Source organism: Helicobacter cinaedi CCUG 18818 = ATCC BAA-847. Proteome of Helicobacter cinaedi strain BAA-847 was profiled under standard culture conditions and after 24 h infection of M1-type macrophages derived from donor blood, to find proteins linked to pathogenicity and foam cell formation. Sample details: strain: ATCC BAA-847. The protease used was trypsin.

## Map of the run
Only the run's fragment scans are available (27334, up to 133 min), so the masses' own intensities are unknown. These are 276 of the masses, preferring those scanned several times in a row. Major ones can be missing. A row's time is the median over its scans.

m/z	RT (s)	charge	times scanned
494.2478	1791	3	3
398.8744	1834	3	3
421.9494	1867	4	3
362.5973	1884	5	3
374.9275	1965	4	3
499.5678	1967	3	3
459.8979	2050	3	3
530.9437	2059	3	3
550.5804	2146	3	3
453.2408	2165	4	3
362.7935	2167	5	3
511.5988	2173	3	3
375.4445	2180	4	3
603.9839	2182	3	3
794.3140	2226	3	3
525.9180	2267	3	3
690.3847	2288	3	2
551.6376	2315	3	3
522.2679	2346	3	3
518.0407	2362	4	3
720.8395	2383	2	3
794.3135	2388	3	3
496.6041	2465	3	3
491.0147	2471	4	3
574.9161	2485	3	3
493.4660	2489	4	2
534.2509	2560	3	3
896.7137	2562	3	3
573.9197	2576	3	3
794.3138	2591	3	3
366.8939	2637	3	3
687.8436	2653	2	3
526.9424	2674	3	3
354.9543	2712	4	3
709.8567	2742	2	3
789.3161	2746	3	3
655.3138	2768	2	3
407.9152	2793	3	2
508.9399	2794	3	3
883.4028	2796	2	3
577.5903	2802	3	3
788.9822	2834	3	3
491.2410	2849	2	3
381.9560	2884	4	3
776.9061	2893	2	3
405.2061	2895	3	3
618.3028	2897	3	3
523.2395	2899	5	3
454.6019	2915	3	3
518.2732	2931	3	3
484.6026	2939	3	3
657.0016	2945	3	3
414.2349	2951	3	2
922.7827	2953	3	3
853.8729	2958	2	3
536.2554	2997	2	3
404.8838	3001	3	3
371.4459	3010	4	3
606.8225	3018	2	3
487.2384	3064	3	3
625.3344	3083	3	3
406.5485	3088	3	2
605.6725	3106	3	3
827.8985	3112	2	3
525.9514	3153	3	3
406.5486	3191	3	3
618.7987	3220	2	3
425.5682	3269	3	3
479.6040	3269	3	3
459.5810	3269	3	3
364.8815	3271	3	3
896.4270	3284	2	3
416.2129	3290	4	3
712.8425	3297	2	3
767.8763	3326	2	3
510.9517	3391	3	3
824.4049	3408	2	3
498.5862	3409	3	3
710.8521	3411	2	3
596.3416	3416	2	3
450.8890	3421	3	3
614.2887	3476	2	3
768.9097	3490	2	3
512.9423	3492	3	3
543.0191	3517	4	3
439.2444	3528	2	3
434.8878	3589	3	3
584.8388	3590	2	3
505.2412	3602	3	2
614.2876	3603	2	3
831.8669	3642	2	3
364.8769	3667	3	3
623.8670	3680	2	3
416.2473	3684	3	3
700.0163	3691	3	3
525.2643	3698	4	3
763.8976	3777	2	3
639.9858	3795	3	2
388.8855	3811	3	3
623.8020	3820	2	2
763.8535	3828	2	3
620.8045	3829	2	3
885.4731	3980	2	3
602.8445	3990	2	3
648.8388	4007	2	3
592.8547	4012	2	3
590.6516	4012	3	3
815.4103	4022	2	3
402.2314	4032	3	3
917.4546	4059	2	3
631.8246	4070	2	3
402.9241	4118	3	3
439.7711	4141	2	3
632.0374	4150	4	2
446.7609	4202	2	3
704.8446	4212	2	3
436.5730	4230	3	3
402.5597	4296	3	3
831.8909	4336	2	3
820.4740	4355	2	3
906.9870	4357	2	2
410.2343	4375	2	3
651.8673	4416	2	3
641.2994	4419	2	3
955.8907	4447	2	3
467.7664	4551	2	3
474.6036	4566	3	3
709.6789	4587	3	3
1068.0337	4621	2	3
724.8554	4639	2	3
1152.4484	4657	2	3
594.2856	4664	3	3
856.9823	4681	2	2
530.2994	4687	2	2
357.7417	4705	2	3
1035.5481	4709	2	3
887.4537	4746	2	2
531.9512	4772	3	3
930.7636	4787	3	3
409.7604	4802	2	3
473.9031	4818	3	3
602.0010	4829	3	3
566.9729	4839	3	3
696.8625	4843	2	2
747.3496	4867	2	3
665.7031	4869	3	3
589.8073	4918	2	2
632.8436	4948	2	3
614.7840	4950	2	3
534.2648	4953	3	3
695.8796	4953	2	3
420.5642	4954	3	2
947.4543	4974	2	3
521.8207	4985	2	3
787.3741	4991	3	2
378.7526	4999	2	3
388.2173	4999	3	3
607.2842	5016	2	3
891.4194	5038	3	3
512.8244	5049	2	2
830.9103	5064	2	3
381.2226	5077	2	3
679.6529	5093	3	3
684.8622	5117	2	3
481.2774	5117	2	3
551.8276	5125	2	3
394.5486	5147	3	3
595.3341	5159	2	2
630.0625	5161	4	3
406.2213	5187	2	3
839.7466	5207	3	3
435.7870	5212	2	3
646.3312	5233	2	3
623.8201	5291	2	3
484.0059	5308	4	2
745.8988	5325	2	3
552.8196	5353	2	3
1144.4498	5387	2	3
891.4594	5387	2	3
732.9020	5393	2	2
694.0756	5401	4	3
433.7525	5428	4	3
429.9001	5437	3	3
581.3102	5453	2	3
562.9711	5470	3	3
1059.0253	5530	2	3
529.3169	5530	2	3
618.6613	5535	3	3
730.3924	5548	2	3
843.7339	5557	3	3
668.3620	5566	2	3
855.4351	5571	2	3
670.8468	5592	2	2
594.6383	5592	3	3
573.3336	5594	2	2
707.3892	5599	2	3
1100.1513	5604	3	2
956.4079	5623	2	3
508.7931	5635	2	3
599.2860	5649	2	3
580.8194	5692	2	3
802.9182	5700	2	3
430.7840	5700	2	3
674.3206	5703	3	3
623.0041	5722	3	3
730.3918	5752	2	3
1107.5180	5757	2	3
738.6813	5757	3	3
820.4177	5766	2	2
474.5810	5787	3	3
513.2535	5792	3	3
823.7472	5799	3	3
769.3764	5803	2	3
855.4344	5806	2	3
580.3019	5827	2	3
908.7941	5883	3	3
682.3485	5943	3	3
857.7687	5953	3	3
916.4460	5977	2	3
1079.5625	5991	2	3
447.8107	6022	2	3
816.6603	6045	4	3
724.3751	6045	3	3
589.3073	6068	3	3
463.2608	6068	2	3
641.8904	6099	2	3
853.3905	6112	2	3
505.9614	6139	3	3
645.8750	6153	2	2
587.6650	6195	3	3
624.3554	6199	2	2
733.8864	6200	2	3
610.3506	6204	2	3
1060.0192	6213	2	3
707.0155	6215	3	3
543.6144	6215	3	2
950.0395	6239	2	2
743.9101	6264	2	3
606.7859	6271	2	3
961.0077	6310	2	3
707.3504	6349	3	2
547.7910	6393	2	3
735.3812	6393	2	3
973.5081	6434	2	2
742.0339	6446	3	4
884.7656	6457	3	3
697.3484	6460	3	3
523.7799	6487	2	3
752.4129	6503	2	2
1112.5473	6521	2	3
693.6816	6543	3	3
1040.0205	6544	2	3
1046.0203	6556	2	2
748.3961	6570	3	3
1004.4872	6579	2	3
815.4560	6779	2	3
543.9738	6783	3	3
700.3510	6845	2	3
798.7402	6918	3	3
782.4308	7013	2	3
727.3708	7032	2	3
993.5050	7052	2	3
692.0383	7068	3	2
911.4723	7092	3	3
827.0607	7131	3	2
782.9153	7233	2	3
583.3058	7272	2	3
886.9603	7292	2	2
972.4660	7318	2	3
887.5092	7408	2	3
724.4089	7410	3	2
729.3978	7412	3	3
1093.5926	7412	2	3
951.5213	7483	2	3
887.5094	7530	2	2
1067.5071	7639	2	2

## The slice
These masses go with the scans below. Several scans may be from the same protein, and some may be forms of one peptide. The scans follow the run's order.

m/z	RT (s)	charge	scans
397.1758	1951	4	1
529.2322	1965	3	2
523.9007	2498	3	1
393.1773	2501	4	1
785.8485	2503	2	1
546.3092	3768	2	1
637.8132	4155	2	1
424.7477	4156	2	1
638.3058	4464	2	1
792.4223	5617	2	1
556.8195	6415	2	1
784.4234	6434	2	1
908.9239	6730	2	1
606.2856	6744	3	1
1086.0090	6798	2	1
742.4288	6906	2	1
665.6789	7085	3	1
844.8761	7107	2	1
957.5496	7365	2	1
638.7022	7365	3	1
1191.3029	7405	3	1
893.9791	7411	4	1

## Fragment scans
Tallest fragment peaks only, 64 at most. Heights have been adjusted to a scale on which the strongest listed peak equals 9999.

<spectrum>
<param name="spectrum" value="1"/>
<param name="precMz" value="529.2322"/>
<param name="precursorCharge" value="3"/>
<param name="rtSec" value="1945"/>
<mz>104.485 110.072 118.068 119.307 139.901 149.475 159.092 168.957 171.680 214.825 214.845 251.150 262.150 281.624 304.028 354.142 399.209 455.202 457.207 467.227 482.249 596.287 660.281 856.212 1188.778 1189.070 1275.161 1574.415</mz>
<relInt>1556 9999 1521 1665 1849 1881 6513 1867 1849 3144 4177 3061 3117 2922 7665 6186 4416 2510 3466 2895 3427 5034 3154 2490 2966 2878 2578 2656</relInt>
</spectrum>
Putative peptide: SEHLESGWNM[Oxidation]HSR [probable]
Source protein: Methyltransferase domain protein (HCCG_01103, A0ABN0BAF7)
Interpreted peaks: immonium H 110.072; immonium W 159.092; y2 262.150; b3 354.142; y3 399.209; y11 3+ 457.207; b4 467.227; y4-CH4SO 482.249; y5-CH4SO 596.287; y5 660.281

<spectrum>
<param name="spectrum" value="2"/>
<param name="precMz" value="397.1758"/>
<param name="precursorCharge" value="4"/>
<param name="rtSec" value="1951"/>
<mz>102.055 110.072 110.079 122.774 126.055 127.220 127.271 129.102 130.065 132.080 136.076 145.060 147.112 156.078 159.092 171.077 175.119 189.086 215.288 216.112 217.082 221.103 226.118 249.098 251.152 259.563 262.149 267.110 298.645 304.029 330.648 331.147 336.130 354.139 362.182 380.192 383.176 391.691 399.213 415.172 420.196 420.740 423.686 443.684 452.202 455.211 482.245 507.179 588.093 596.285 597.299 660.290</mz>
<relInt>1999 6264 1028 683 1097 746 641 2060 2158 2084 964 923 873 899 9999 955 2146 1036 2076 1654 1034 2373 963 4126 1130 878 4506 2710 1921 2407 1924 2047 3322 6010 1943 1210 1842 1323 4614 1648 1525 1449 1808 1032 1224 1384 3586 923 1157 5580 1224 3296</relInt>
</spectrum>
Same neutral mass as scan 1, in a different charge state and at about the same time. Shared peaks include scan 1's b3, y2, y3 and y5.
Putative peptide: SEHLESGWNM[Oxidation]HSR [confident]
Source protein: Methyltransferase domain protein (HCCG_01103, A0ABN0BAF7)
Interpreted peaks: immonium E 102.055; immonium H 110.072; internal-SG 145.060; immonium W 159.092; y1 175.119; a2 189.086; b2 217.082; internal-EH-H2O 249.098; internal-HL 251.152; y2 262.149; internal-EH 267.110; y5 2+ 330.648; b3-H2O 336.130; b3 354.139; internal-EHL-H2O 362.182; internal-EHL 380.192; y6-CH4SO 2+ 391.691; y3 399.213; y6-NH3 2+ 415.172; y7-CH4SO 2+ 420.196; y6 2+ 423.686; y7-NH3 2+ 443.684; y7 2+ 452.202; y4-CH4SO 482.245; y5 660.290

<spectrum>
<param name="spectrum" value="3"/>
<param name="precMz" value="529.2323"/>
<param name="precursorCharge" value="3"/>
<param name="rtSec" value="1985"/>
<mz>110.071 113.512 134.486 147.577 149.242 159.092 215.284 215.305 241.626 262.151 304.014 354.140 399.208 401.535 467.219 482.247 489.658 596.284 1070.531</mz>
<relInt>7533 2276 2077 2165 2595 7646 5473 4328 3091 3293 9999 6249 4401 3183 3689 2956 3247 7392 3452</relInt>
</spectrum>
Same precursor as scan 1. Shared peaks include scan 1's b3, b4, y2 and y3.
Putative peptide: SEHLESGWNM[Oxidation]HSR [probable]
Source protein: Methyltransferase domain protein (HCCG_01103, A0ABN0BAF7)
Interpreted peaks: immonium H 110.071; immonium W 159.092; y2 262.151; b3 354.140; y3 399.208; b4 467.219; y4-CH4SO 482.247

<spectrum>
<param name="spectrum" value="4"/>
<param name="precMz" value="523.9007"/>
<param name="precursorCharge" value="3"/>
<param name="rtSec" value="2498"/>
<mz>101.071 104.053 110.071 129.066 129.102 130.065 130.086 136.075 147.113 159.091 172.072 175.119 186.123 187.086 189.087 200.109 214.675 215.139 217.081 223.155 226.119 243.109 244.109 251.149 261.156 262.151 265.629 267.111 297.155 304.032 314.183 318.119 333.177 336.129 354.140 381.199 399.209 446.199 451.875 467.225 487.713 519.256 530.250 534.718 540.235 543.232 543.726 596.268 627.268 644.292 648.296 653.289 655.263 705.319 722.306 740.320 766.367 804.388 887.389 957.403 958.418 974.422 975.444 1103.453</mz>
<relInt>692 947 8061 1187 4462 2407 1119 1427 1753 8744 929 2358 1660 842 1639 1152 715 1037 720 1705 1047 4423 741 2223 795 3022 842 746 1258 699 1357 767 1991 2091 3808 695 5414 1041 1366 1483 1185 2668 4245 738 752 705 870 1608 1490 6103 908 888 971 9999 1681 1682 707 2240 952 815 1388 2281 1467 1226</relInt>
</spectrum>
Against scan 2, the neutral mass is about 15.99 Da lighter. Recurring here: that scan's b2, b3, y1, y2 and y3. Moved by the same mass: scan 2's y5 to 644.292.
Putative peptide: SEHLESGWNMHSR [confident]
Source protein: Methyltransferase domain protein (HCCG_01103, A0ABN0BAF7)
Interpreted peaks: immonium M 104.053; immonium H 110.071; immonium W 159.091; y1 175.119; a2 189.087; y3 2+ 200.109; b2 217.081; internal-HL-CO 223.155; internal-GW 244.109; internal-HL 251.149; y2 262.151; y4 2+ 265.629; internal-EH 267.111; b3-H2O 336.129; b3 354.140; y3-H2O 381.199; y3 399.209; y11 3+ 451.875; b4 467.225; y8 2+ 487.713; y4 530.250; y9-H2O 2+ 543.232; y9-NH3 2+ 543.726; b5 596.268; y5-NH3 627.268; y5 644.292; b7-H2O 722.306; b7 740.320; y7 887.389; y8-NH3 957.403; y8 974.422

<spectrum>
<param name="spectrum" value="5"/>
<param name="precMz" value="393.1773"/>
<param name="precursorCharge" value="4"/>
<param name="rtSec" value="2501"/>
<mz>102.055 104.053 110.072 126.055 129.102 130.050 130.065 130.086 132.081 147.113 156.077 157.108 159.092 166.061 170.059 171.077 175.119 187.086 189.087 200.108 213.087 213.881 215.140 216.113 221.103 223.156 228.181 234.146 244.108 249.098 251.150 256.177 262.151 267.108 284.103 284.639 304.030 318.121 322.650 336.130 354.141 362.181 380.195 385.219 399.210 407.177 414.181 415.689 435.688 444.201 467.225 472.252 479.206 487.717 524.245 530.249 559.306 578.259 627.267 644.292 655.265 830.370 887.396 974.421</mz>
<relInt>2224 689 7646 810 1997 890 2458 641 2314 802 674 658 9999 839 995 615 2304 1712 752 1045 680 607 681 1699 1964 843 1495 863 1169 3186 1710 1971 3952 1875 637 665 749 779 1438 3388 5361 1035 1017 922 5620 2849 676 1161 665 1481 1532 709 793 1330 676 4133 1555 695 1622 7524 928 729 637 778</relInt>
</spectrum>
The same neutral mass as scan 4, at another charge and at about the same time. Recurring here: scan 4's y2, y3, y3 2+, y4, y5, y7, y8 and y8 2+.
Putative peptide: SEHLESGWNMHSR [confident]
Source protein: Methyltransferase domain protein (HCCG_01103, A0ABN0BAF7)
Interpreted peaks: immonium E 102.055; immonium M 104.053; immonium H 110.072; y1-H2O 157.108; immonium W 159.092; y1 175.119; a2 189.087; y3 2+ 200.108; internal-GW-CO 216.113; internal-HL-CO 223.156; internal-GW 244.108; internal-EH-H2O 249.098; internal-HL 251.150; y2 262.151; internal-EH 267.108; y5 2+ 322.650; b3-H2O 336.130; b3 354.141; internal-EHL-H2O 362.181; internal-EHL 380.195; y3 399.210; y6-NH3 2+ 407.177; y6 2+ 415.689; y7-NH3 2+ 435.688; y7 2+ 444.201; b4 467.225; y8-NH3 2+ 479.206; y8 2+ 487.717; y4 530.249; b5-H2O 578.259; y5-NH3 627.267; y5 644.292; y6 830.370; y7 887.396; y8 974.421

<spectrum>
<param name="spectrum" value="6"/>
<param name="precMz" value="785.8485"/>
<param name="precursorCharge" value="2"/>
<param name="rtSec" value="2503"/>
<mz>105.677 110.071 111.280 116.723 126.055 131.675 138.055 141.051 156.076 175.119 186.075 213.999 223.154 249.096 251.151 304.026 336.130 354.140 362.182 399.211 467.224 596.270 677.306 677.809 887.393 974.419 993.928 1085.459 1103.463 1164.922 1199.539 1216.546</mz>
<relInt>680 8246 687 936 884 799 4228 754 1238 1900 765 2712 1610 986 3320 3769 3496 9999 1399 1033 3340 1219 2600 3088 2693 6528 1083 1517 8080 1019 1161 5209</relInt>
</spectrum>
Putative peptide: SEHLESGWNMHSR at M+1 [confident]
Source protein: Methyltransferase domain protein (HCCG_01103, A0ABN0BAF7)
Interpreted peaks: immonium H 110.071; y1 175.119; internal-HL-CO 223.154; internal-HL 251.151; b3-H2O 336.130; b3 354.140; y3 399.211; b4 467.224; b5 596.270; y11 2+ 677.306; y11 2+ M+1 677.809; y7 887.393; y8 974.419; y9-H2O 1085.459; y9 1103.463; y10-NH3 1199.539; y10 1216.546

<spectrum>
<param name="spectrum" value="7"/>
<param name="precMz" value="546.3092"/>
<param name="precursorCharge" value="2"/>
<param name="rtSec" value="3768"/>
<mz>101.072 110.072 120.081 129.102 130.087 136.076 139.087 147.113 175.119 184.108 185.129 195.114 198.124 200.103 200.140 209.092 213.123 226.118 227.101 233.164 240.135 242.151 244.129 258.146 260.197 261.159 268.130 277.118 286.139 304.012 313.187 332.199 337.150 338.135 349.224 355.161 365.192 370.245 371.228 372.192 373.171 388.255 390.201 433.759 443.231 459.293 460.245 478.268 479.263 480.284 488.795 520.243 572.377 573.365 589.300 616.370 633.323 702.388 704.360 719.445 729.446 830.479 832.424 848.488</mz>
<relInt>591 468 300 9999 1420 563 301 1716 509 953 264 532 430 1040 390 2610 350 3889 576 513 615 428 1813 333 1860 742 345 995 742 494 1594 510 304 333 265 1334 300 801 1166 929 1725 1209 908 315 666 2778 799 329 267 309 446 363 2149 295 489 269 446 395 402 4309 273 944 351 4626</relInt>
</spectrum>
Putative peptide: DKEFLAQLK [confident]
Source protein: HDOD domain protein (HCCG_02038, A0ABN0BCU4)
Interpreted peaks: immonium Q 101.072; immonium F 120.081; y1-H2O 129.102; y1-NH3 130.087; y1 147.113; internal-LA 185.129; internal-AQ 200.103; b2-H2O 226.118; b2-NH3 227.101; internal-FL-CO 233.164; internal-KE-H2O 240.135; internal-QL 242.151; b2 244.129; internal-KE 258.146; y2 260.197; internal-FL 261.159; internal-EF 277.118; internal-LAQ 313.187; internal-FLA 332.199; b3-H2O 355.161; y3-H2O 370.245; y3-NH3 371.228; internal-EFL-H2O 372.192; b3 373.171; y3 388.255; internal-EFL 390.201; y4 459.293; y8-NH3 2+ 480.284; y8 2+ 488.795; b4 520.243; y5 572.377; b5 633.323; b6 704.360; y6 719.445; y7-H2O 830.479; b7 832.424; y7 848.488

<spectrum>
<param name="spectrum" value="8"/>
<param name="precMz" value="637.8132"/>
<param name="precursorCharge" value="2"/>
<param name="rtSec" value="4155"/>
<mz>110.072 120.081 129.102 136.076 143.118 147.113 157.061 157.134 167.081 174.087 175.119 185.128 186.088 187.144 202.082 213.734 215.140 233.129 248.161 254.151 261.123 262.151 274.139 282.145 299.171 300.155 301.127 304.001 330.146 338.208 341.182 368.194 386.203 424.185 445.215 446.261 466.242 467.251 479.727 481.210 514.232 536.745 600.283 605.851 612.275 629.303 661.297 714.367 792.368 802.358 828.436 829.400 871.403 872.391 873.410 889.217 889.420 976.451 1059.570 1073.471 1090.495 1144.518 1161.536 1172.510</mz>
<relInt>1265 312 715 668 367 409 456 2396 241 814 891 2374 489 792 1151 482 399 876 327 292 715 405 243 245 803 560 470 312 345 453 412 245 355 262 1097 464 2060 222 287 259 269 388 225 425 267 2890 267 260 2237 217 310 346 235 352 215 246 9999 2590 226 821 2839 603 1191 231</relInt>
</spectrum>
Putative peptide: LANSPYYGFSR [confident]
Source protein: HDOD domain protein (HCCG_02038, A0ABN0BCU4)
Interpreted peaks: immonium F 120.081; immonium Y 136.076; a2 157.134; internal-NS-CO 174.087; y1 175.119; b2 185.128; internal-AN 186.088; internal-NS 202.082; internal-PY-CO 233.129; internal-PY 261.123; y2 262.151; b3-NH3 282.145; b3 299.171; b4-H2O 368.194; b4 386.203; internal-PYY 424.185; y7 2+ 445.215; y4 466.242; y8-H2O 2+ 479.727; internal-PYYG 481.210; y9-H2O 2+ 536.745; y5-NH3 612.275; y5 629.303; y6 792.368; y7-H2O 871.403; y7-NH3 872.391; y7 889.420; y8 976.451; y9-NH3 1073.471; y9 1090.495; y10 1161.536

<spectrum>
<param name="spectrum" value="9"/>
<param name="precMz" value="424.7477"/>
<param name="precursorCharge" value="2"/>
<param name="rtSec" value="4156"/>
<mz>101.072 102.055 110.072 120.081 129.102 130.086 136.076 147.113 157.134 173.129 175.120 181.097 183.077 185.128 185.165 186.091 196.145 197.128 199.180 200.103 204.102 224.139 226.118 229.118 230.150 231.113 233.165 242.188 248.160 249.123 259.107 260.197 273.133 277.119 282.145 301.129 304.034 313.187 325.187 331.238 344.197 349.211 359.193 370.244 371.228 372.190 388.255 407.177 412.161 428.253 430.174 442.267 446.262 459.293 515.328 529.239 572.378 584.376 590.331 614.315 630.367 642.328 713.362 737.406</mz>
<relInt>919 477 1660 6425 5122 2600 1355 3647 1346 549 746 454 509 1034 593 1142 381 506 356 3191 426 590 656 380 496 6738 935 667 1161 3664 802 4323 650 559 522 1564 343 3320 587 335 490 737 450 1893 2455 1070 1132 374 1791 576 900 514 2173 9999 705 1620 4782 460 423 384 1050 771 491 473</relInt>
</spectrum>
Against scan 7, this peptide measures about 243.12 Da lighter. Recurring here: that scan's y1, y2, y3, y4 and y5. Moved by the same mass: that scan's b4 to 277.119 (b2 here).
Putative peptide: EFLAQLK [confident]
Source protein: HDOD domain protein (HCCG_02038, A0ABN0BCU4)
Interpreted peaks: immonium Q 101.072; a1 102.055; immonium F 120.081; y1-H2O 129.102; y1-NH3 130.086; y1 147.113; internal-LA-CO 157.134; internal-LA 185.128; internal-AQ 200.103; y4 2+ 230.150; y2-H2O 242.188; a2 249.123; b2-H2O 259.107; y2 260.197; b2 277.119; internal-LAQ 313.187; y3-H2O 370.244; y3-NH3 371.228; b3-H2O 372.190; y3 388.255; y4-NH3 442.267; y4 459.293; y5 572.378

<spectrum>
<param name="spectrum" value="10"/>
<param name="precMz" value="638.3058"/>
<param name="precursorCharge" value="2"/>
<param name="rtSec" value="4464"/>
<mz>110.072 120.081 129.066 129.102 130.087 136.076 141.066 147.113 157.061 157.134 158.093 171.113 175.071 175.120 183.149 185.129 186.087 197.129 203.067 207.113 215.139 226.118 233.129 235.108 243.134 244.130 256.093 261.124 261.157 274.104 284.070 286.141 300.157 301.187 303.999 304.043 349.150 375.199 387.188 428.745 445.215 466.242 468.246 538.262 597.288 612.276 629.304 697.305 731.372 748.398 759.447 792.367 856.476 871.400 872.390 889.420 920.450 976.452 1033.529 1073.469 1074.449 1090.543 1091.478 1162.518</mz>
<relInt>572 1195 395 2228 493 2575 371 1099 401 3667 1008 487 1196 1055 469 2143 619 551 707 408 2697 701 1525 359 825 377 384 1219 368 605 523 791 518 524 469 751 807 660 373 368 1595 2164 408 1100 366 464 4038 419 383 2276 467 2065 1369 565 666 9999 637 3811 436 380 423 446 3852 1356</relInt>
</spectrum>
Compared with scan 8, the neutral mass is about 0.99 Da heavier. The peaks in common include that scan's b2, y1, y4, y5, y6, y7, y7 2+ and y8. Shifted by that mass: that scan's b3 to 300.157, b4 to 387.188, y9 to 1091.478, y10 to 1162.518.
Putative peptide: LAN[Deamidated]SPYYGFSR [confident]
Source protein: HDOD domain protein (HCCG_02038, A0ABN0BCU4)
Interpreted peaks: immonium F 120.081; immonium Y 136.076; a2 157.134; y1-NH3 158.093; internal-N[Deamidated]S-CO 175.071; y1 175.120; b2 185.129; internal-N[Deamidated]S 203.067; internal-FS-CO 207.113; internal-PY-CO 233.129; internal-FS 235.108; internal-AN[Deamidated]S-H2O 256.093; internal-PY 261.124; internal-AN[Deamidated]S 274.104; b3 300.157; b4 387.188; y7 2+ 445.215; y4 466.242; y5-NH3 612.276; y5 629.304; y6 792.367; y7-NH3 872.390; y7 889.420; y8 976.452; y9-H2O 1073.469; y9-NH3 1074.449; y9 1091.478; y10 1162.518

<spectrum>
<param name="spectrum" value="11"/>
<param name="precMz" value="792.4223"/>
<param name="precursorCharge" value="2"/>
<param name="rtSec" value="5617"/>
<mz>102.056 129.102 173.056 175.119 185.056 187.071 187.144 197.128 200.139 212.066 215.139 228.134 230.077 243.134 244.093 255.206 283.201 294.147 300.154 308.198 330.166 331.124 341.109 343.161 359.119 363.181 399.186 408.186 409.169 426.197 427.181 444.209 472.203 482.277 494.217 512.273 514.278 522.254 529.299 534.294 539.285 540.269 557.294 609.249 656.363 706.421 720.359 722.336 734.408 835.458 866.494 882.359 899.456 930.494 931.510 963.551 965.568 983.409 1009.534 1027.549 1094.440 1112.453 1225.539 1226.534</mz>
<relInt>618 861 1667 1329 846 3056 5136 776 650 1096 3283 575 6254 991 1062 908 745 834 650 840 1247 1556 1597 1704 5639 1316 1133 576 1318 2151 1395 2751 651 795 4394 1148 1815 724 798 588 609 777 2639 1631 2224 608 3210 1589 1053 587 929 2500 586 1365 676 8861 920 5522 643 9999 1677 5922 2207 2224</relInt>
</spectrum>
Putative peptide: TIDNLPPLPETVM[Oxidation]K [confident]
Source protein: HDOD domain protein (HCCG_02038, A0ABN0BCU4)
Interpreted peaks: immonium E 102.056; y1-H2O 129.102; a2 187.144; b2-H2O 197.128; b2 215.139; y2 294.147; internal-LPP 308.198; b3 330.166; internal-IDN 343.161; b4-H2O 426.197; b4-NH3 427.181; b4 444.209; y9-CH4SO 2+ 482.277; y9 2+ 514.278; a5 529.299; internal-PPLPE 534.294; b5-H2O 539.285; b5-NH3 540.269; b5 557.294; y6-CH4SO 656.363; y6 720.359; y8-CH4SO 866.494; y8 930.494; y9-CH4SO 963.551; y9-H2O 1009.534; y9 1027.549

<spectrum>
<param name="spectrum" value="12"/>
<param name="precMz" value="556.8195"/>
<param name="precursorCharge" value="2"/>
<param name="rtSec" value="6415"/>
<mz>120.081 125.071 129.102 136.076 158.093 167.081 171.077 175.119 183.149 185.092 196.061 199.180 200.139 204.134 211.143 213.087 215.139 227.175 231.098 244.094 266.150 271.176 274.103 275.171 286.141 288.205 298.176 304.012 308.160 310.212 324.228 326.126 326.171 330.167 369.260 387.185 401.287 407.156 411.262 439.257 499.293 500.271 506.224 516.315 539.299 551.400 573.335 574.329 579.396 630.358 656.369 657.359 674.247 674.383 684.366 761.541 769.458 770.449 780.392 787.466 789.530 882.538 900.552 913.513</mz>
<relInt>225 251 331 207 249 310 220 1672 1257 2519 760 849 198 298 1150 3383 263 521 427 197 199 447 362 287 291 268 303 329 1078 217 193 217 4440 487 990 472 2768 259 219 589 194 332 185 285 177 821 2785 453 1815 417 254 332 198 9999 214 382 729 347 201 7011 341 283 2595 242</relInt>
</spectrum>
Putative peptide: DPLLTGDLLR [confident]
Source protein: HDOD domain protein (HCCG_02038, A0ABN0BCU4)
Interpreted peaks: y1-NH3 158.093; y1 175.119; internal-PL-CO 183.149; a2 185.092; internal-LL-CO 199.180; internal-PL 211.143; b2 213.087; internal-LT 215.139; internal-LL 227.175; y2-NH3 271.176; internal-TGD 274.103; internal-GDL 286.141; y2 288.205; a3 298.176; b3-H2O 308.160; internal-PLL 324.228; b3 326.171; internal-LTGD 387.185; y3 401.287; a4 411.262; b4 439.257; y4 516.315; y5 573.335; y6-H2O 656.369; y6-NH3 657.359; y6 674.383; y7-H2O 769.458; y7 787.466; y8-H2O 882.538; y8 900.552

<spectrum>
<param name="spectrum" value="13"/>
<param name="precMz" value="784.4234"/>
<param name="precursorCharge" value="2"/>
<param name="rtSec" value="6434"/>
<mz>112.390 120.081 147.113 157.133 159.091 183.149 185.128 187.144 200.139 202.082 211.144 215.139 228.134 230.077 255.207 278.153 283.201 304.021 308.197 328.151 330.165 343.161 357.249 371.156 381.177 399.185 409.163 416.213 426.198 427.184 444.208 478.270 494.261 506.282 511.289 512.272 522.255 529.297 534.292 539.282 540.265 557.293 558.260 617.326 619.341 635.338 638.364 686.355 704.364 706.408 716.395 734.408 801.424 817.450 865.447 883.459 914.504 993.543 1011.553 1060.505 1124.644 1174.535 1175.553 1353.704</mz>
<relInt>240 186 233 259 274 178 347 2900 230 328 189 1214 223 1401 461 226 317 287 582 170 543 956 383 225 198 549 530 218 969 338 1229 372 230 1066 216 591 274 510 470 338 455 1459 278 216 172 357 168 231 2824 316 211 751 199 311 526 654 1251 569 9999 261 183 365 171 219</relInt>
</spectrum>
Against scan 11, the neutral mass is about 16.00 Da lighter. Shared peaks include that scan's b2, b3, b4 and b5. Moved by the same mass, divided by the ion's charge: scan 11's y2 to 278.153, y6 to 704.364, y8 to 914.504, y9 to 1011.553, y9 2+ to 506.282.
Putative peptide: TIDNLPPLPETVMK [confident]
Source protein: HDOD domain protein (HCCG_02038, A0ABN0BCU4)
Interpreted peaks: y1 147.113; internal-LP-CO 183.149; a2 187.144; internal-NL-CO 200.139; internal-DN-CO 202.082; internal-LP 211.144; b2 215.139; internal-NL 228.134; internal-DN 230.077; y2 278.153; internal-LPP 308.197; internal-PET 328.151; b3 330.165; internal-IDN 343.161; a4 416.213; b4-H2O 426.198; b4-NH3 427.184; b4 444.208; y4 478.270; y9 2+ 506.282; a5 529.297; internal-PPLPE 534.292; b5-H2O 539.282; b5-NH3 540.265; b5 557.293; internal-PETVM 558.260; internal-PPLPET 635.338; y6-H2O 686.355; y6 704.364; y7 817.450; y8 914.504; y9-H2O 993.543; y9 1011.553; y10 1124.644; y12 1353.704

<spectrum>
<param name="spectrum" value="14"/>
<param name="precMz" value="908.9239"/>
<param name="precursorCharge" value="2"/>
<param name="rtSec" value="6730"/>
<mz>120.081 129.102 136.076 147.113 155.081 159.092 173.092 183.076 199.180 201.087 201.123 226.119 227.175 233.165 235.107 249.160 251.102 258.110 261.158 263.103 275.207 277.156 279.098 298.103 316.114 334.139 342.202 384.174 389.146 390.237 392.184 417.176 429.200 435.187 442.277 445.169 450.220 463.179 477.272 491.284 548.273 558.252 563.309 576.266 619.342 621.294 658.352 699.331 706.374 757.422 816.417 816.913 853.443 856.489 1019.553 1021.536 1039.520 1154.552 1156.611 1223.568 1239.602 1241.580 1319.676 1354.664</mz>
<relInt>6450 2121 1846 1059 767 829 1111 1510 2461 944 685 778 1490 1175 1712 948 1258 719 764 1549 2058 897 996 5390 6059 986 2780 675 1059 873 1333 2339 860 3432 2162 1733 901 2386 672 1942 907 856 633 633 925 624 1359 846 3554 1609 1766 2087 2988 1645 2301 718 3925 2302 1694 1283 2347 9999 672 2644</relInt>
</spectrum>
Putative peptide: EADFISDWFSQTDKK [confident]
Source protein: HDOD domain protein (HCCG_02038, A0ABN0BCU4)
Interpreted peaks: immonium F 120.081; y1-H2O 129.102; y1 147.113; immonium W 159.092; a2 173.092; b2-H2O 183.076; b2 201.087; internal-IS 201.123; internal-FI-CO 233.165; internal-FS 235.107; internal-FI 261.158; internal-DF 263.103; y2 275.207; b3-H2O 298.103; b3 316.114; internal-ADF 334.139; internal-SDW 389.146; y3 390.237; a4 435.187; b4-H2O 445.169; b4 463.179; y4 491.284; a5 548.273; b5-H2O 558.252; b5 576.266; y5 619.342; y10 2+ 621.294; y6 706.374; y7 853.443; y8 1039.520; y9 1154.552; y10-H2O 1223.568; y10 1241.580; y11 1354.664

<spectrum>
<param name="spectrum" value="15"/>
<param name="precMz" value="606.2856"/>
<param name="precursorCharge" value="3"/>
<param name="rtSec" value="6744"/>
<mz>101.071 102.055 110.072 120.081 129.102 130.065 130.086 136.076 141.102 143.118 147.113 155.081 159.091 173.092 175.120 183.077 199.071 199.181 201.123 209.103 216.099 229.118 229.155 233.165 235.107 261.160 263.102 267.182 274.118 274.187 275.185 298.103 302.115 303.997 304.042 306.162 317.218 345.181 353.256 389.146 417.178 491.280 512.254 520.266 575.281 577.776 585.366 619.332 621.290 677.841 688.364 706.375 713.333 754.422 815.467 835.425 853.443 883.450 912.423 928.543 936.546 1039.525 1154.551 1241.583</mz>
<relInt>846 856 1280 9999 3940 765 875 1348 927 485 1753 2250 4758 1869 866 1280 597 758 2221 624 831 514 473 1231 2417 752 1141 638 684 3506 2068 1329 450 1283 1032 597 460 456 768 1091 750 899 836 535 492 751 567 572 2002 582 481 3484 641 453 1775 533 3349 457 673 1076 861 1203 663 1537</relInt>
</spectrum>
The same neutral mass as scan 14, at another charge and at about the same time. Shared peaks include scan 14's y1, y4, y6, y7, y8, y9, y10 and y10 2+.
Putative peptide: EADFISDWFSQTDKK [confident]
Source protein: HDOD domain protein (HCCG_02038, A0ABN0BCU4)
Interpreted peaks: immonium Q 101.071; a1 102.055; immonium F 120.081; y1-H2O 129.102; y1-NH3 130.086; y1 147.113; immonium W 159.091; a2 173.092; b2-H2O 183.077; internal-IS 201.123; internal-SQ 216.099; internal-FI-CO 233.165; internal-FS 235.107; internal-FI 261.160; internal-DF 263.102; internal-DW-CO 274.118; b3-H2O 298.103; internal-DW 302.115; y6-NH3 2+ 345.181; internal-SDW 389.146; y4 491.280; y8 2+ 520.266; y9 2+ 577.776; y10 2+ 621.290; y11 2+ 677.841; y6-H2O 688.364; y6 706.375; y7-H2O 835.425; y7 853.443; y8 1039.525; y9 1154.551; y10 1241.583

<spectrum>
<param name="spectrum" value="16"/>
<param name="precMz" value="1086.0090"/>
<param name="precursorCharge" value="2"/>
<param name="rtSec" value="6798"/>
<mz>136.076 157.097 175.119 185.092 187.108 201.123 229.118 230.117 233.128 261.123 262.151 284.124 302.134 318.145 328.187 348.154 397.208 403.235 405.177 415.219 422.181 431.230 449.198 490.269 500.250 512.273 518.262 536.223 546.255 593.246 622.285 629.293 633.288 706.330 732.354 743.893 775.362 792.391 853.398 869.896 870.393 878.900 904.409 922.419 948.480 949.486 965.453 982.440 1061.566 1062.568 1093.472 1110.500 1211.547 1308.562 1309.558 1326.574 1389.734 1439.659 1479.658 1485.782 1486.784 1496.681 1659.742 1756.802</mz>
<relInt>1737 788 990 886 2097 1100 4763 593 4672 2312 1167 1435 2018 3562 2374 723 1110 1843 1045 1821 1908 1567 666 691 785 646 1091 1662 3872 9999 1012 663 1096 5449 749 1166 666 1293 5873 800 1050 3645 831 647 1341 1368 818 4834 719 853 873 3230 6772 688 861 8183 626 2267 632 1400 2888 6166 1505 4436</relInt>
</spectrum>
Putative peptide: IDVSPYGLDTQEFLGNC[Carbamidomethyl]SR [confident]
Source protein: HDOD domain protein (HCCG_02038, A0ABN0BCU4)
Interpreted peaks: immonium Y 136.076; internal-SP-CO 157.097; y1 175.119; internal-SP 185.092; internal-VS 187.108; a2 201.123; b2 229.118; internal-PY-CO 233.128; internal-PY 261.123; y2 262.151; internal-DVS-H2O 284.124; internal-DVS 302.134; internal-PYG 318.145; b3 328.187; internal-SPY 348.154; b4-H2O 397.208; internal-QEF 405.177; b4 415.219; y3 422.181; internal-PYGL 431.230; b5 512.273; internal-QEFL 518.262; y4 536.223; internal-PYGLD 546.255; y5 593.246; y6 706.330; b7 732.354; y7 853.398; y15-H2O 2+ 869.896; y15-NH3 2+ 870.393; y15 2+ 878.900; y16 2+ 922.419; y8 982.440; y9-NH3 1093.472; y9 1110.500; y10 1211.547; y11-H2O 1308.562; y11-NH3 1309.558; y11 1326.574; y12 1439.659; y13-NH3 1479.658; y13 1496.681; y14 1659.742; y15 1756.802

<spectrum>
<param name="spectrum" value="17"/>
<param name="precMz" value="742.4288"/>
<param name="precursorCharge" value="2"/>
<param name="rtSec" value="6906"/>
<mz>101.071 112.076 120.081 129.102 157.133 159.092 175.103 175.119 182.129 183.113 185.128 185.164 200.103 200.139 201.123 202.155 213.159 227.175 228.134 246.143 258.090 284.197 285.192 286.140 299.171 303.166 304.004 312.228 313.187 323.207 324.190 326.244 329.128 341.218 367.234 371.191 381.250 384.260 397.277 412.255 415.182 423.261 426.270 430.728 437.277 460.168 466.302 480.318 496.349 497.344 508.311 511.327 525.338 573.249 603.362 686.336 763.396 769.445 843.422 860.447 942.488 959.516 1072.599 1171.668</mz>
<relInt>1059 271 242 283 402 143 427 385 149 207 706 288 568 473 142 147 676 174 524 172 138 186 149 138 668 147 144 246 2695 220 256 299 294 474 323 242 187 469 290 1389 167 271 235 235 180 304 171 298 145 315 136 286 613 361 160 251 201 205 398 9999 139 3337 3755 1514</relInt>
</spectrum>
Putative peptide: LAQVLVPC[Carbamidomethyl]AMLLR [confident]
Source protein: HDOD domain protein (HCCG_02038, A0ABN0BCU4)
Interpreted peaks: immonium Q 101.071; a2 157.133; y1 175.119; b2 185.128; internal-VL-CO 185.164; internal-AQ 200.103; internal-QV-CO 200.139; internal-VL 213.159; internal-LL 227.175; internal-QV 228.134; internal-PC[Carbamidomethyl] 258.090; a3 285.192; internal-AQV 299.171; internal-VLV 312.228; b3 313.187; internal-PC[Carbamidomethyl]A 329.128; internal-QVL 341.218; y3-NH3 384.260; b4 412.255; y7 2+ 430.728; internal-PC[Carbamidomethyl]AM 460.168; a5 497.344; b5-NH3 508.311; b5 525.338; internal-PC[Carbamidomethyl]AML 573.249; y5 603.362; internal-PC[Carbamidomethyl]AMLL 686.336; y6 763.396; y7-NH3 843.422; y7 860.447; y8-NH3 942.488; y8 959.516; y9 1072.599; y10 1171.668

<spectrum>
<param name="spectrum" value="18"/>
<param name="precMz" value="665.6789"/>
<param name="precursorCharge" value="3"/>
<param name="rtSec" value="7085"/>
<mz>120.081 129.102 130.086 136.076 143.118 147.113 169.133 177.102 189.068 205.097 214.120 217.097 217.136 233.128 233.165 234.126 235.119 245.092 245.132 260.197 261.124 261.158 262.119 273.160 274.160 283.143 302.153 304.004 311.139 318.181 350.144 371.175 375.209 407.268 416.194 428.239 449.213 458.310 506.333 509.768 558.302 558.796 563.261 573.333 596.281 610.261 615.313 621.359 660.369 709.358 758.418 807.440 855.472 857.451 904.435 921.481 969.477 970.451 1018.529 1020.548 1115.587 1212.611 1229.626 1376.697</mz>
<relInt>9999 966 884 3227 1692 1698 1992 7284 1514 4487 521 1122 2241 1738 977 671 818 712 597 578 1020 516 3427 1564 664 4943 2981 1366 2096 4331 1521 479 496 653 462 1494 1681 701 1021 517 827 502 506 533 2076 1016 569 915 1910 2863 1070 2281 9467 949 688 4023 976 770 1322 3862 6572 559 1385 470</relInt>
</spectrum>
Putative peptide: GFIMGIFNPYPHDVFIK [confident]
Source protein: Methyltransferase domain protein (HCCG_01103, A0ABN0BAF7)
Interpreted peaks: immonium F 120.081; y1-H2O 129.102; y1-NH3 130.086; immonium Y 136.076; y1 147.113; a2 177.102; internal-MG 189.068; b2 205.097; internal-IM-CO 217.136; internal-PY-CO 233.128; internal-FI-CO 233.165; internal-FN-CO 234.126; internal-PH 235.119; internal-IM 245.132; y2 260.197; internal-PY 261.124; internal-FI 261.158; internal-FN 262.119; internal-IMG 302.153; b3 318.181; internal-PHD 350.144; y3 407.268; y7 2+ 428.239; internal-PHDV 449.213; y4 506.333; y8 2+ 509.768; y9 2+ 558.302; internal-PHDVF 596.281; internal-PYPHD 610.261; y10 2+ 615.313; y5 621.359; y6 758.418; y7 855.472; y8 1018.529; y9 1115.587; y10-NH3 1212.611; y10 1229.626; y11 1376.697

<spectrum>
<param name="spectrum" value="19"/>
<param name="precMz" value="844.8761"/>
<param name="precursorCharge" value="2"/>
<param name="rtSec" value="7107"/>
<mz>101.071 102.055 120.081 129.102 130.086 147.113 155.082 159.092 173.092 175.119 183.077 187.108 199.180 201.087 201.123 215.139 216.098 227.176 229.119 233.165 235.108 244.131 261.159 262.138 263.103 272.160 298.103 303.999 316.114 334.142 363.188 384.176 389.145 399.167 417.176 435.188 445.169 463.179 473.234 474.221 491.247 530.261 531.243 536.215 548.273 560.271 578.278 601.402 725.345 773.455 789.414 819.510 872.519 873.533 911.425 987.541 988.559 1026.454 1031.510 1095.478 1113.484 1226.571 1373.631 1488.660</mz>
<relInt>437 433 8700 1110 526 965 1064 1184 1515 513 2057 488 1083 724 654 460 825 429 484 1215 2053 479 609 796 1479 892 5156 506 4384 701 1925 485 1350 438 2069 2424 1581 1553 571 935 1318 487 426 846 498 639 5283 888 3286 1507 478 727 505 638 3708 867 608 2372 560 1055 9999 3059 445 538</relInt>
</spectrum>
Against scan 14, this peptide measures about 128.10 Da lighter. The peaks in common include scan 14's b2, b3, b4 and y1. Shifted by that mass: that scan's y3 to 262.138 (y2 here), y4 to 363.188 (y3 here), y5 to 491.247 (y4 here), y6 to 578.278 (y5 here), y7 to 725.345 (y6 here).
Putative peptide: EADFISDWFSQTDK [confident]
Source protein: HDOD domain protein (HCCG_02038, A0ABN0BCU4)
Interpreted peaks: immonium Q 101.071; a1 102.055; immonium F 120.081; y1-H2O 129.102; y1-NH3 130.086; y1 147.113; immonium W 159.092; a2 173.092; b2-H2O 183.077; b2 201.087; internal-IS 201.123; internal-SQ 216.098; internal-FI-CO 233.165; internal-FS 235.108; y2-H2O 244.131; internal-FI 261.159; y2 262.138; internal-DF 263.103; b3-H2O 298.103; b3 316.114; internal-ADF 334.142; y3 363.188; internal-SDW 389.145; a4 435.188; b4-H2O 445.169; b4 463.179; y4-H2O 473.234; y4-NH3 474.221; y4 491.247; internal-SDWF 536.215; y5-H2O 560.271; y5 578.278; y6 725.345; y7 911.425; y8 1026.454; y9-H2O 1095.478; y9 1113.484; y10 1226.571; y11 1373.631; y12 1488.660

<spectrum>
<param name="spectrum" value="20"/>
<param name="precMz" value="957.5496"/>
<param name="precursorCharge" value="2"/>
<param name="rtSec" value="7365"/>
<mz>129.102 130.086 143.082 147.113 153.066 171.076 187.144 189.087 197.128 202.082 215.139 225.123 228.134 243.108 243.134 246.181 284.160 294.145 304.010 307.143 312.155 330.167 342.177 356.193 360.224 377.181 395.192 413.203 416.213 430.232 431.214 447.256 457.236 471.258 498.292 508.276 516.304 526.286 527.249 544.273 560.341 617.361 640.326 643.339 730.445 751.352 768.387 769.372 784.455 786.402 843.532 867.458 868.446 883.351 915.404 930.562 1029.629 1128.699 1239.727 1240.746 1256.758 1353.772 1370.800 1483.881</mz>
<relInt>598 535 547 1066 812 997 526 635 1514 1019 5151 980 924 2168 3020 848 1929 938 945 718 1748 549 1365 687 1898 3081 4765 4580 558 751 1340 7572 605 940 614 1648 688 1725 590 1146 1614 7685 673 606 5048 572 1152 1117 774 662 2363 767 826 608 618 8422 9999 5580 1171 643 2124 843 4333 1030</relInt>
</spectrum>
Putative peptide: EISTLNQVVSLLGISNVK [confident]
Source protein: HDOD domain protein (HCCG_02038, A0ABN0BCU4)
Interpreted peaks: y1-H2O 129.102; y1-NH3 130.086; y1 147.113; internal-ST-H2O 171.076; internal-ST 189.087; internal-SN 202.082; a2 215.139; b2-H2O 225.123; internal-LN 228.134; internal-NQ 243.108; b2 243.134; y2 246.181; b3-H2O 312.155; b3 330.167; internal-NQV 342.177; internal-LNQ 356.193; y3 360.224; b4-H2O 413.203; internal-STLN 416.213; y4-NH3 430.232; b4 431.214; y4 447.256; b5-H2O 526.286; y5 560.341; y6 617.361; b6-H2O 640.326; y7 730.445; b7-H2O 768.387; b7-NH3 769.372; y15-NH3 2+ 784.455; b7 786.402; y8 843.532; b8-H2O 867.458; b8-NH3 868.446; y9 930.562; y10 1029.629; y11 1128.699; y12-NH3 1239.727; y12 1256.758; y13-NH3 1353.772; y13 1370.800; y14 1483.881

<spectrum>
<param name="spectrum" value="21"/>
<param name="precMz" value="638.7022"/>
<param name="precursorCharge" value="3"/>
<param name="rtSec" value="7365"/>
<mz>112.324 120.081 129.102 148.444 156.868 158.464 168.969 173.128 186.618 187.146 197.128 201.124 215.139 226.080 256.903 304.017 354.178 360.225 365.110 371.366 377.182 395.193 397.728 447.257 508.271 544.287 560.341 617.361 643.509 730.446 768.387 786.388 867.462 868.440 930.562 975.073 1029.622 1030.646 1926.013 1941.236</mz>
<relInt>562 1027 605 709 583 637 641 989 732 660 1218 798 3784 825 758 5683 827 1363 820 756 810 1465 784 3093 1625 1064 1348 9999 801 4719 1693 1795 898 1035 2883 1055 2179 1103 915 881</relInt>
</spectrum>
Same neutral mass as scan 20, in a different charge state and at about the same time. Shared peaks include scan 20's y3, y4, y5, y6, y7, y9 and y10.
Putative peptide: EISTLNQVVSLLGISNVK [confident]
Source protein: HDOD domain protein (HCCG_02038, A0ABN0BCU4)
Interpreted peaks: y1-H2O 129.102; internal-IS-CO 173.128; internal-IS 201.124; a2 215.139; y3 360.225; y4 447.257; y5 560.341; y6 617.361; y7 730.446; b7-H2O 768.387; b8-H2O 867.462; b8-NH3 868.440; y9 930.562; y10 1029.622

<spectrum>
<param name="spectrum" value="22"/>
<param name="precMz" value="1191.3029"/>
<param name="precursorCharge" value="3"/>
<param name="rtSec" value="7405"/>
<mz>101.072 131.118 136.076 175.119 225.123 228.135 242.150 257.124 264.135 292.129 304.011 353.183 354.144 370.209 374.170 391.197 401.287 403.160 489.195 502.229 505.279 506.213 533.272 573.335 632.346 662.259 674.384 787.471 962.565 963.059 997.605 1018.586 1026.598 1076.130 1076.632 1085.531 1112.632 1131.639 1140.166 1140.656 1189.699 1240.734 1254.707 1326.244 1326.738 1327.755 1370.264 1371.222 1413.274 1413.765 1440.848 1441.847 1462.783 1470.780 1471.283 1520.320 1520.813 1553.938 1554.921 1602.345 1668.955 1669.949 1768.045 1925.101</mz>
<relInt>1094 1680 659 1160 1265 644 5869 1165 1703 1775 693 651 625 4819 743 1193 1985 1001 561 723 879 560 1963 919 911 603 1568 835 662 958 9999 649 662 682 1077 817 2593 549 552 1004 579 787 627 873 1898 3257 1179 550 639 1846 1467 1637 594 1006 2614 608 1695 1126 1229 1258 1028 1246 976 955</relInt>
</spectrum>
Against scan 12, the neutral mass is about 2459.26 Da heavier. Recurring here: scan 12's y1, y3, y5, y6 and y7.
Putative peptide: LQQYVDSSGSEVQVQGVVDIISKDPLLTGDLLR [confident]
Source protein: HDOD domain protein (HCCG_02038, A0ABN0BCU4)
Interpreted peaks: immonium Q 101.072; immonium Y 136.076; y1 175.119; b2-NH3 225.123; internal-VQ 228.135; b2 242.150; internal-QQ 257.124; internal-QY-CO 264.135; internal-QY 292.129; b3-NH3 353.183; b3 370.209; internal-QYV 391.197; y3 401.287; a4 505.279; b4 533.272; y5 573.335; b5 632.346; y6 674.384; y7 787.471; y18 2+ 962.565; y18 2+ M+1 963.059; y9 997.605; y19 2+ 1026.598; y20 2+ 1076.130; y20 2+ M+1 1076.632; y10 1112.632; y21-NH3 2+ 1131.639; y21 2+ 1140.166; y22 2+ 1189.699; y11 1240.734; y25 2+ 1326.244; y25 2+ M+1 1326.738; y12 1327.755; y27 2+ 1413.274; y27 2+ M+1 1413.765; y13 1440.848; y13 M+1 1441.847; y28 2+ 1470.780; y28 2+ M+1 1471.283; y29 2+ 1520.320; y29 2+ M+1 1520.813; y14 1553.938; y15 1668.955; y15 M+1 1669.949; y16 1768.045

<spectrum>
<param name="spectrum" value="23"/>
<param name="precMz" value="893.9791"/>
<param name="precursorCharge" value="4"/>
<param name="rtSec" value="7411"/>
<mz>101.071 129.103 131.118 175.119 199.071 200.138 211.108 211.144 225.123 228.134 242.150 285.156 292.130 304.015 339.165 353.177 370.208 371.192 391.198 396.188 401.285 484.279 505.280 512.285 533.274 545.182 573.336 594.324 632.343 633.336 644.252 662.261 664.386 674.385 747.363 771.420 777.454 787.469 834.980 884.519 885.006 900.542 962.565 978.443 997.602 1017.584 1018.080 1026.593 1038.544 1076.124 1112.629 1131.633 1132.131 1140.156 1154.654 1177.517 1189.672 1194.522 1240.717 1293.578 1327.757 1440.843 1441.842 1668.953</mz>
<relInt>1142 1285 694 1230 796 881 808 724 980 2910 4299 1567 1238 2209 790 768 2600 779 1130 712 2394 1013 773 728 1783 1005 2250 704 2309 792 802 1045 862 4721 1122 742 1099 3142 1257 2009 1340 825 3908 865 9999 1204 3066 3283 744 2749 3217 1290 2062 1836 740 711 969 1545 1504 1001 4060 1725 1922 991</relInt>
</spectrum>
Putative peptide: LQQYVDSSGSEVQVQGVVDIISKDPLLTGDLLR at M+1 [confident]
Source protein: HDOD domain protein (HCCG_02038, A0ABN0BCU4)
Interpreted peaks: immonium Q 101.071; y1 175.119; internal-VQ-CO 200.138; internal-PL 211.144; b2-NH3 225.123; internal-VQ 228.134; b2 242.150; internal-VQG 285.156; internal-QY 292.130; b3-NH3 353.177; b3 370.208; internal-GVVD 371.192; internal-QYV 391.198; y3 401.285; a4 505.280; b4 533.274; y5 573.336; b5 632.343; y12 2+ 664.386; y6 674.385; b6 747.363; y14 2+ 777.454; y7 787.469; y15 2+ 834.980; y16 2+ 884.519; y8 900.542; y18 2+ 962.565; b9 978.443; y9 997.602; y19-H2O 2+ 1017.584; y19-NH3 2+ 1018.080; y19 2+ 1026.593; y20 2+ 1076.124; y10 1112.629; y21-NH3 2+ 1131.633; y21-NH3 2+ M+1 1132.131; y21 2+ 1140.156; b11-NH3 1177.517; y22 2+ 1189.672; b11 1194.522; y11 1240.717; b12 1293.578; y12 1327.757; y13 1440.843; y13 M+1 1441.842; y15 1668.953

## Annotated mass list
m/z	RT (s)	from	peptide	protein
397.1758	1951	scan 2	SEHLESGWNM[Oxidation]HSR	Methyltransferase domain protein (A0ABN0BAF7)
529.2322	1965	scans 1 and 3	SEHLESGWNM[Oxidation]HSR	Methyltransferase domain protein (A0ABN0BAF7)
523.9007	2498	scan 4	SEHLESGWNMHSR	Methyltransferase domain protein (A0ABN0BAF7)
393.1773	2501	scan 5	SEHLESGWNMHSR	Methyltransferase domain protein (A0ABN0BAF7)
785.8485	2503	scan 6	SEHLESGWNMHSR at M+1	Methyltransferase domain protein (A0ABN0BAF7)
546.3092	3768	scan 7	DKEFLAQLK	HDOD domain protein (A0ABN0BCU4)
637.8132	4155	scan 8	LANSPYYGFSR	HDOD domain protein (A0ABN0BCU4)
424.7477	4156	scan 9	EFLAQLK	HDOD domain protein (A0ABN0BCU4)
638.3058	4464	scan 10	LAN[Deamidated]SPYYGFSR	HDOD domain protein (A0ABN0BCU4)
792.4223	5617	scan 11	TIDNLPPLPETVM[Oxidation]K	HDOD domain protein (A0ABN0BCU4)
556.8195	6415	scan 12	DPLLTGDLLR	HDOD domain protein (A0ABN0BCU4)
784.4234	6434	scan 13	TIDNLPPLPETVMK	HDOD domain protein (A0ABN0BCU4)
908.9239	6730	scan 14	EADFISDWFSQTDKK	HDOD domain protein (A0ABN0BCU4)
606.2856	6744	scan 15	EADFISDWFSQTDKK	HDOD domain protein (A0ABN0BCU4)
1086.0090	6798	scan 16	IDVSPYGLDTQEFLGNC[Carbamidomethyl]SR	HDOD domain protein (A0ABN0BCU4)
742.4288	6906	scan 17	LAQVLVPC[Carbamidomethyl]AMLLR	HDOD domain protein (A0ABN0BCU4)
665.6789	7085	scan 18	GFIMGIFNPYPHDVFIK	Methyltransferase domain protein (A0ABN0BAF7)
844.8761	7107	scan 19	EADFISDWFSQTDK	HDOD domain protein (A0ABN0BCU4)
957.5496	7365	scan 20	EISTLNQVVSLLGISNVK	HDOD domain protein (A0ABN0BCU4)
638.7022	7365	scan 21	EISTLNQVVSLLGISNVK	HDOD domain protein (A0ABN0BCU4)
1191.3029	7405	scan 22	LQQYVDSSGSEVQVQGVVDIISKDPLLTGDLLR	HDOD domain protein (A0ABN0BCU4)
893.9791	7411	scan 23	LQQYVDSSGSEVQVQGVVDIISKDPLLTGDLLR at M+1	HDOD domain protein (A0ABN0BCU4)

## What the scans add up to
- Scans 1, 2, 3, 4, 5, 6 and 18: 2 peptides of Methyltransferase domain protein (HCCG_01103, A0ABN0BAF7). These scans cover residues 118-134 and 140-152 of its 219 residues.
- Scans 7, 8, 9, 10, 11, 12, 13, 14, 15, 16, 17, 19, 20, 21, 22 and 23: 11 peptides of HDOD domain protein (HCCG_02038, A0ABN0BCU4). These scans cover residues 15-90, 104-150 and 166-174 of its 288 residues.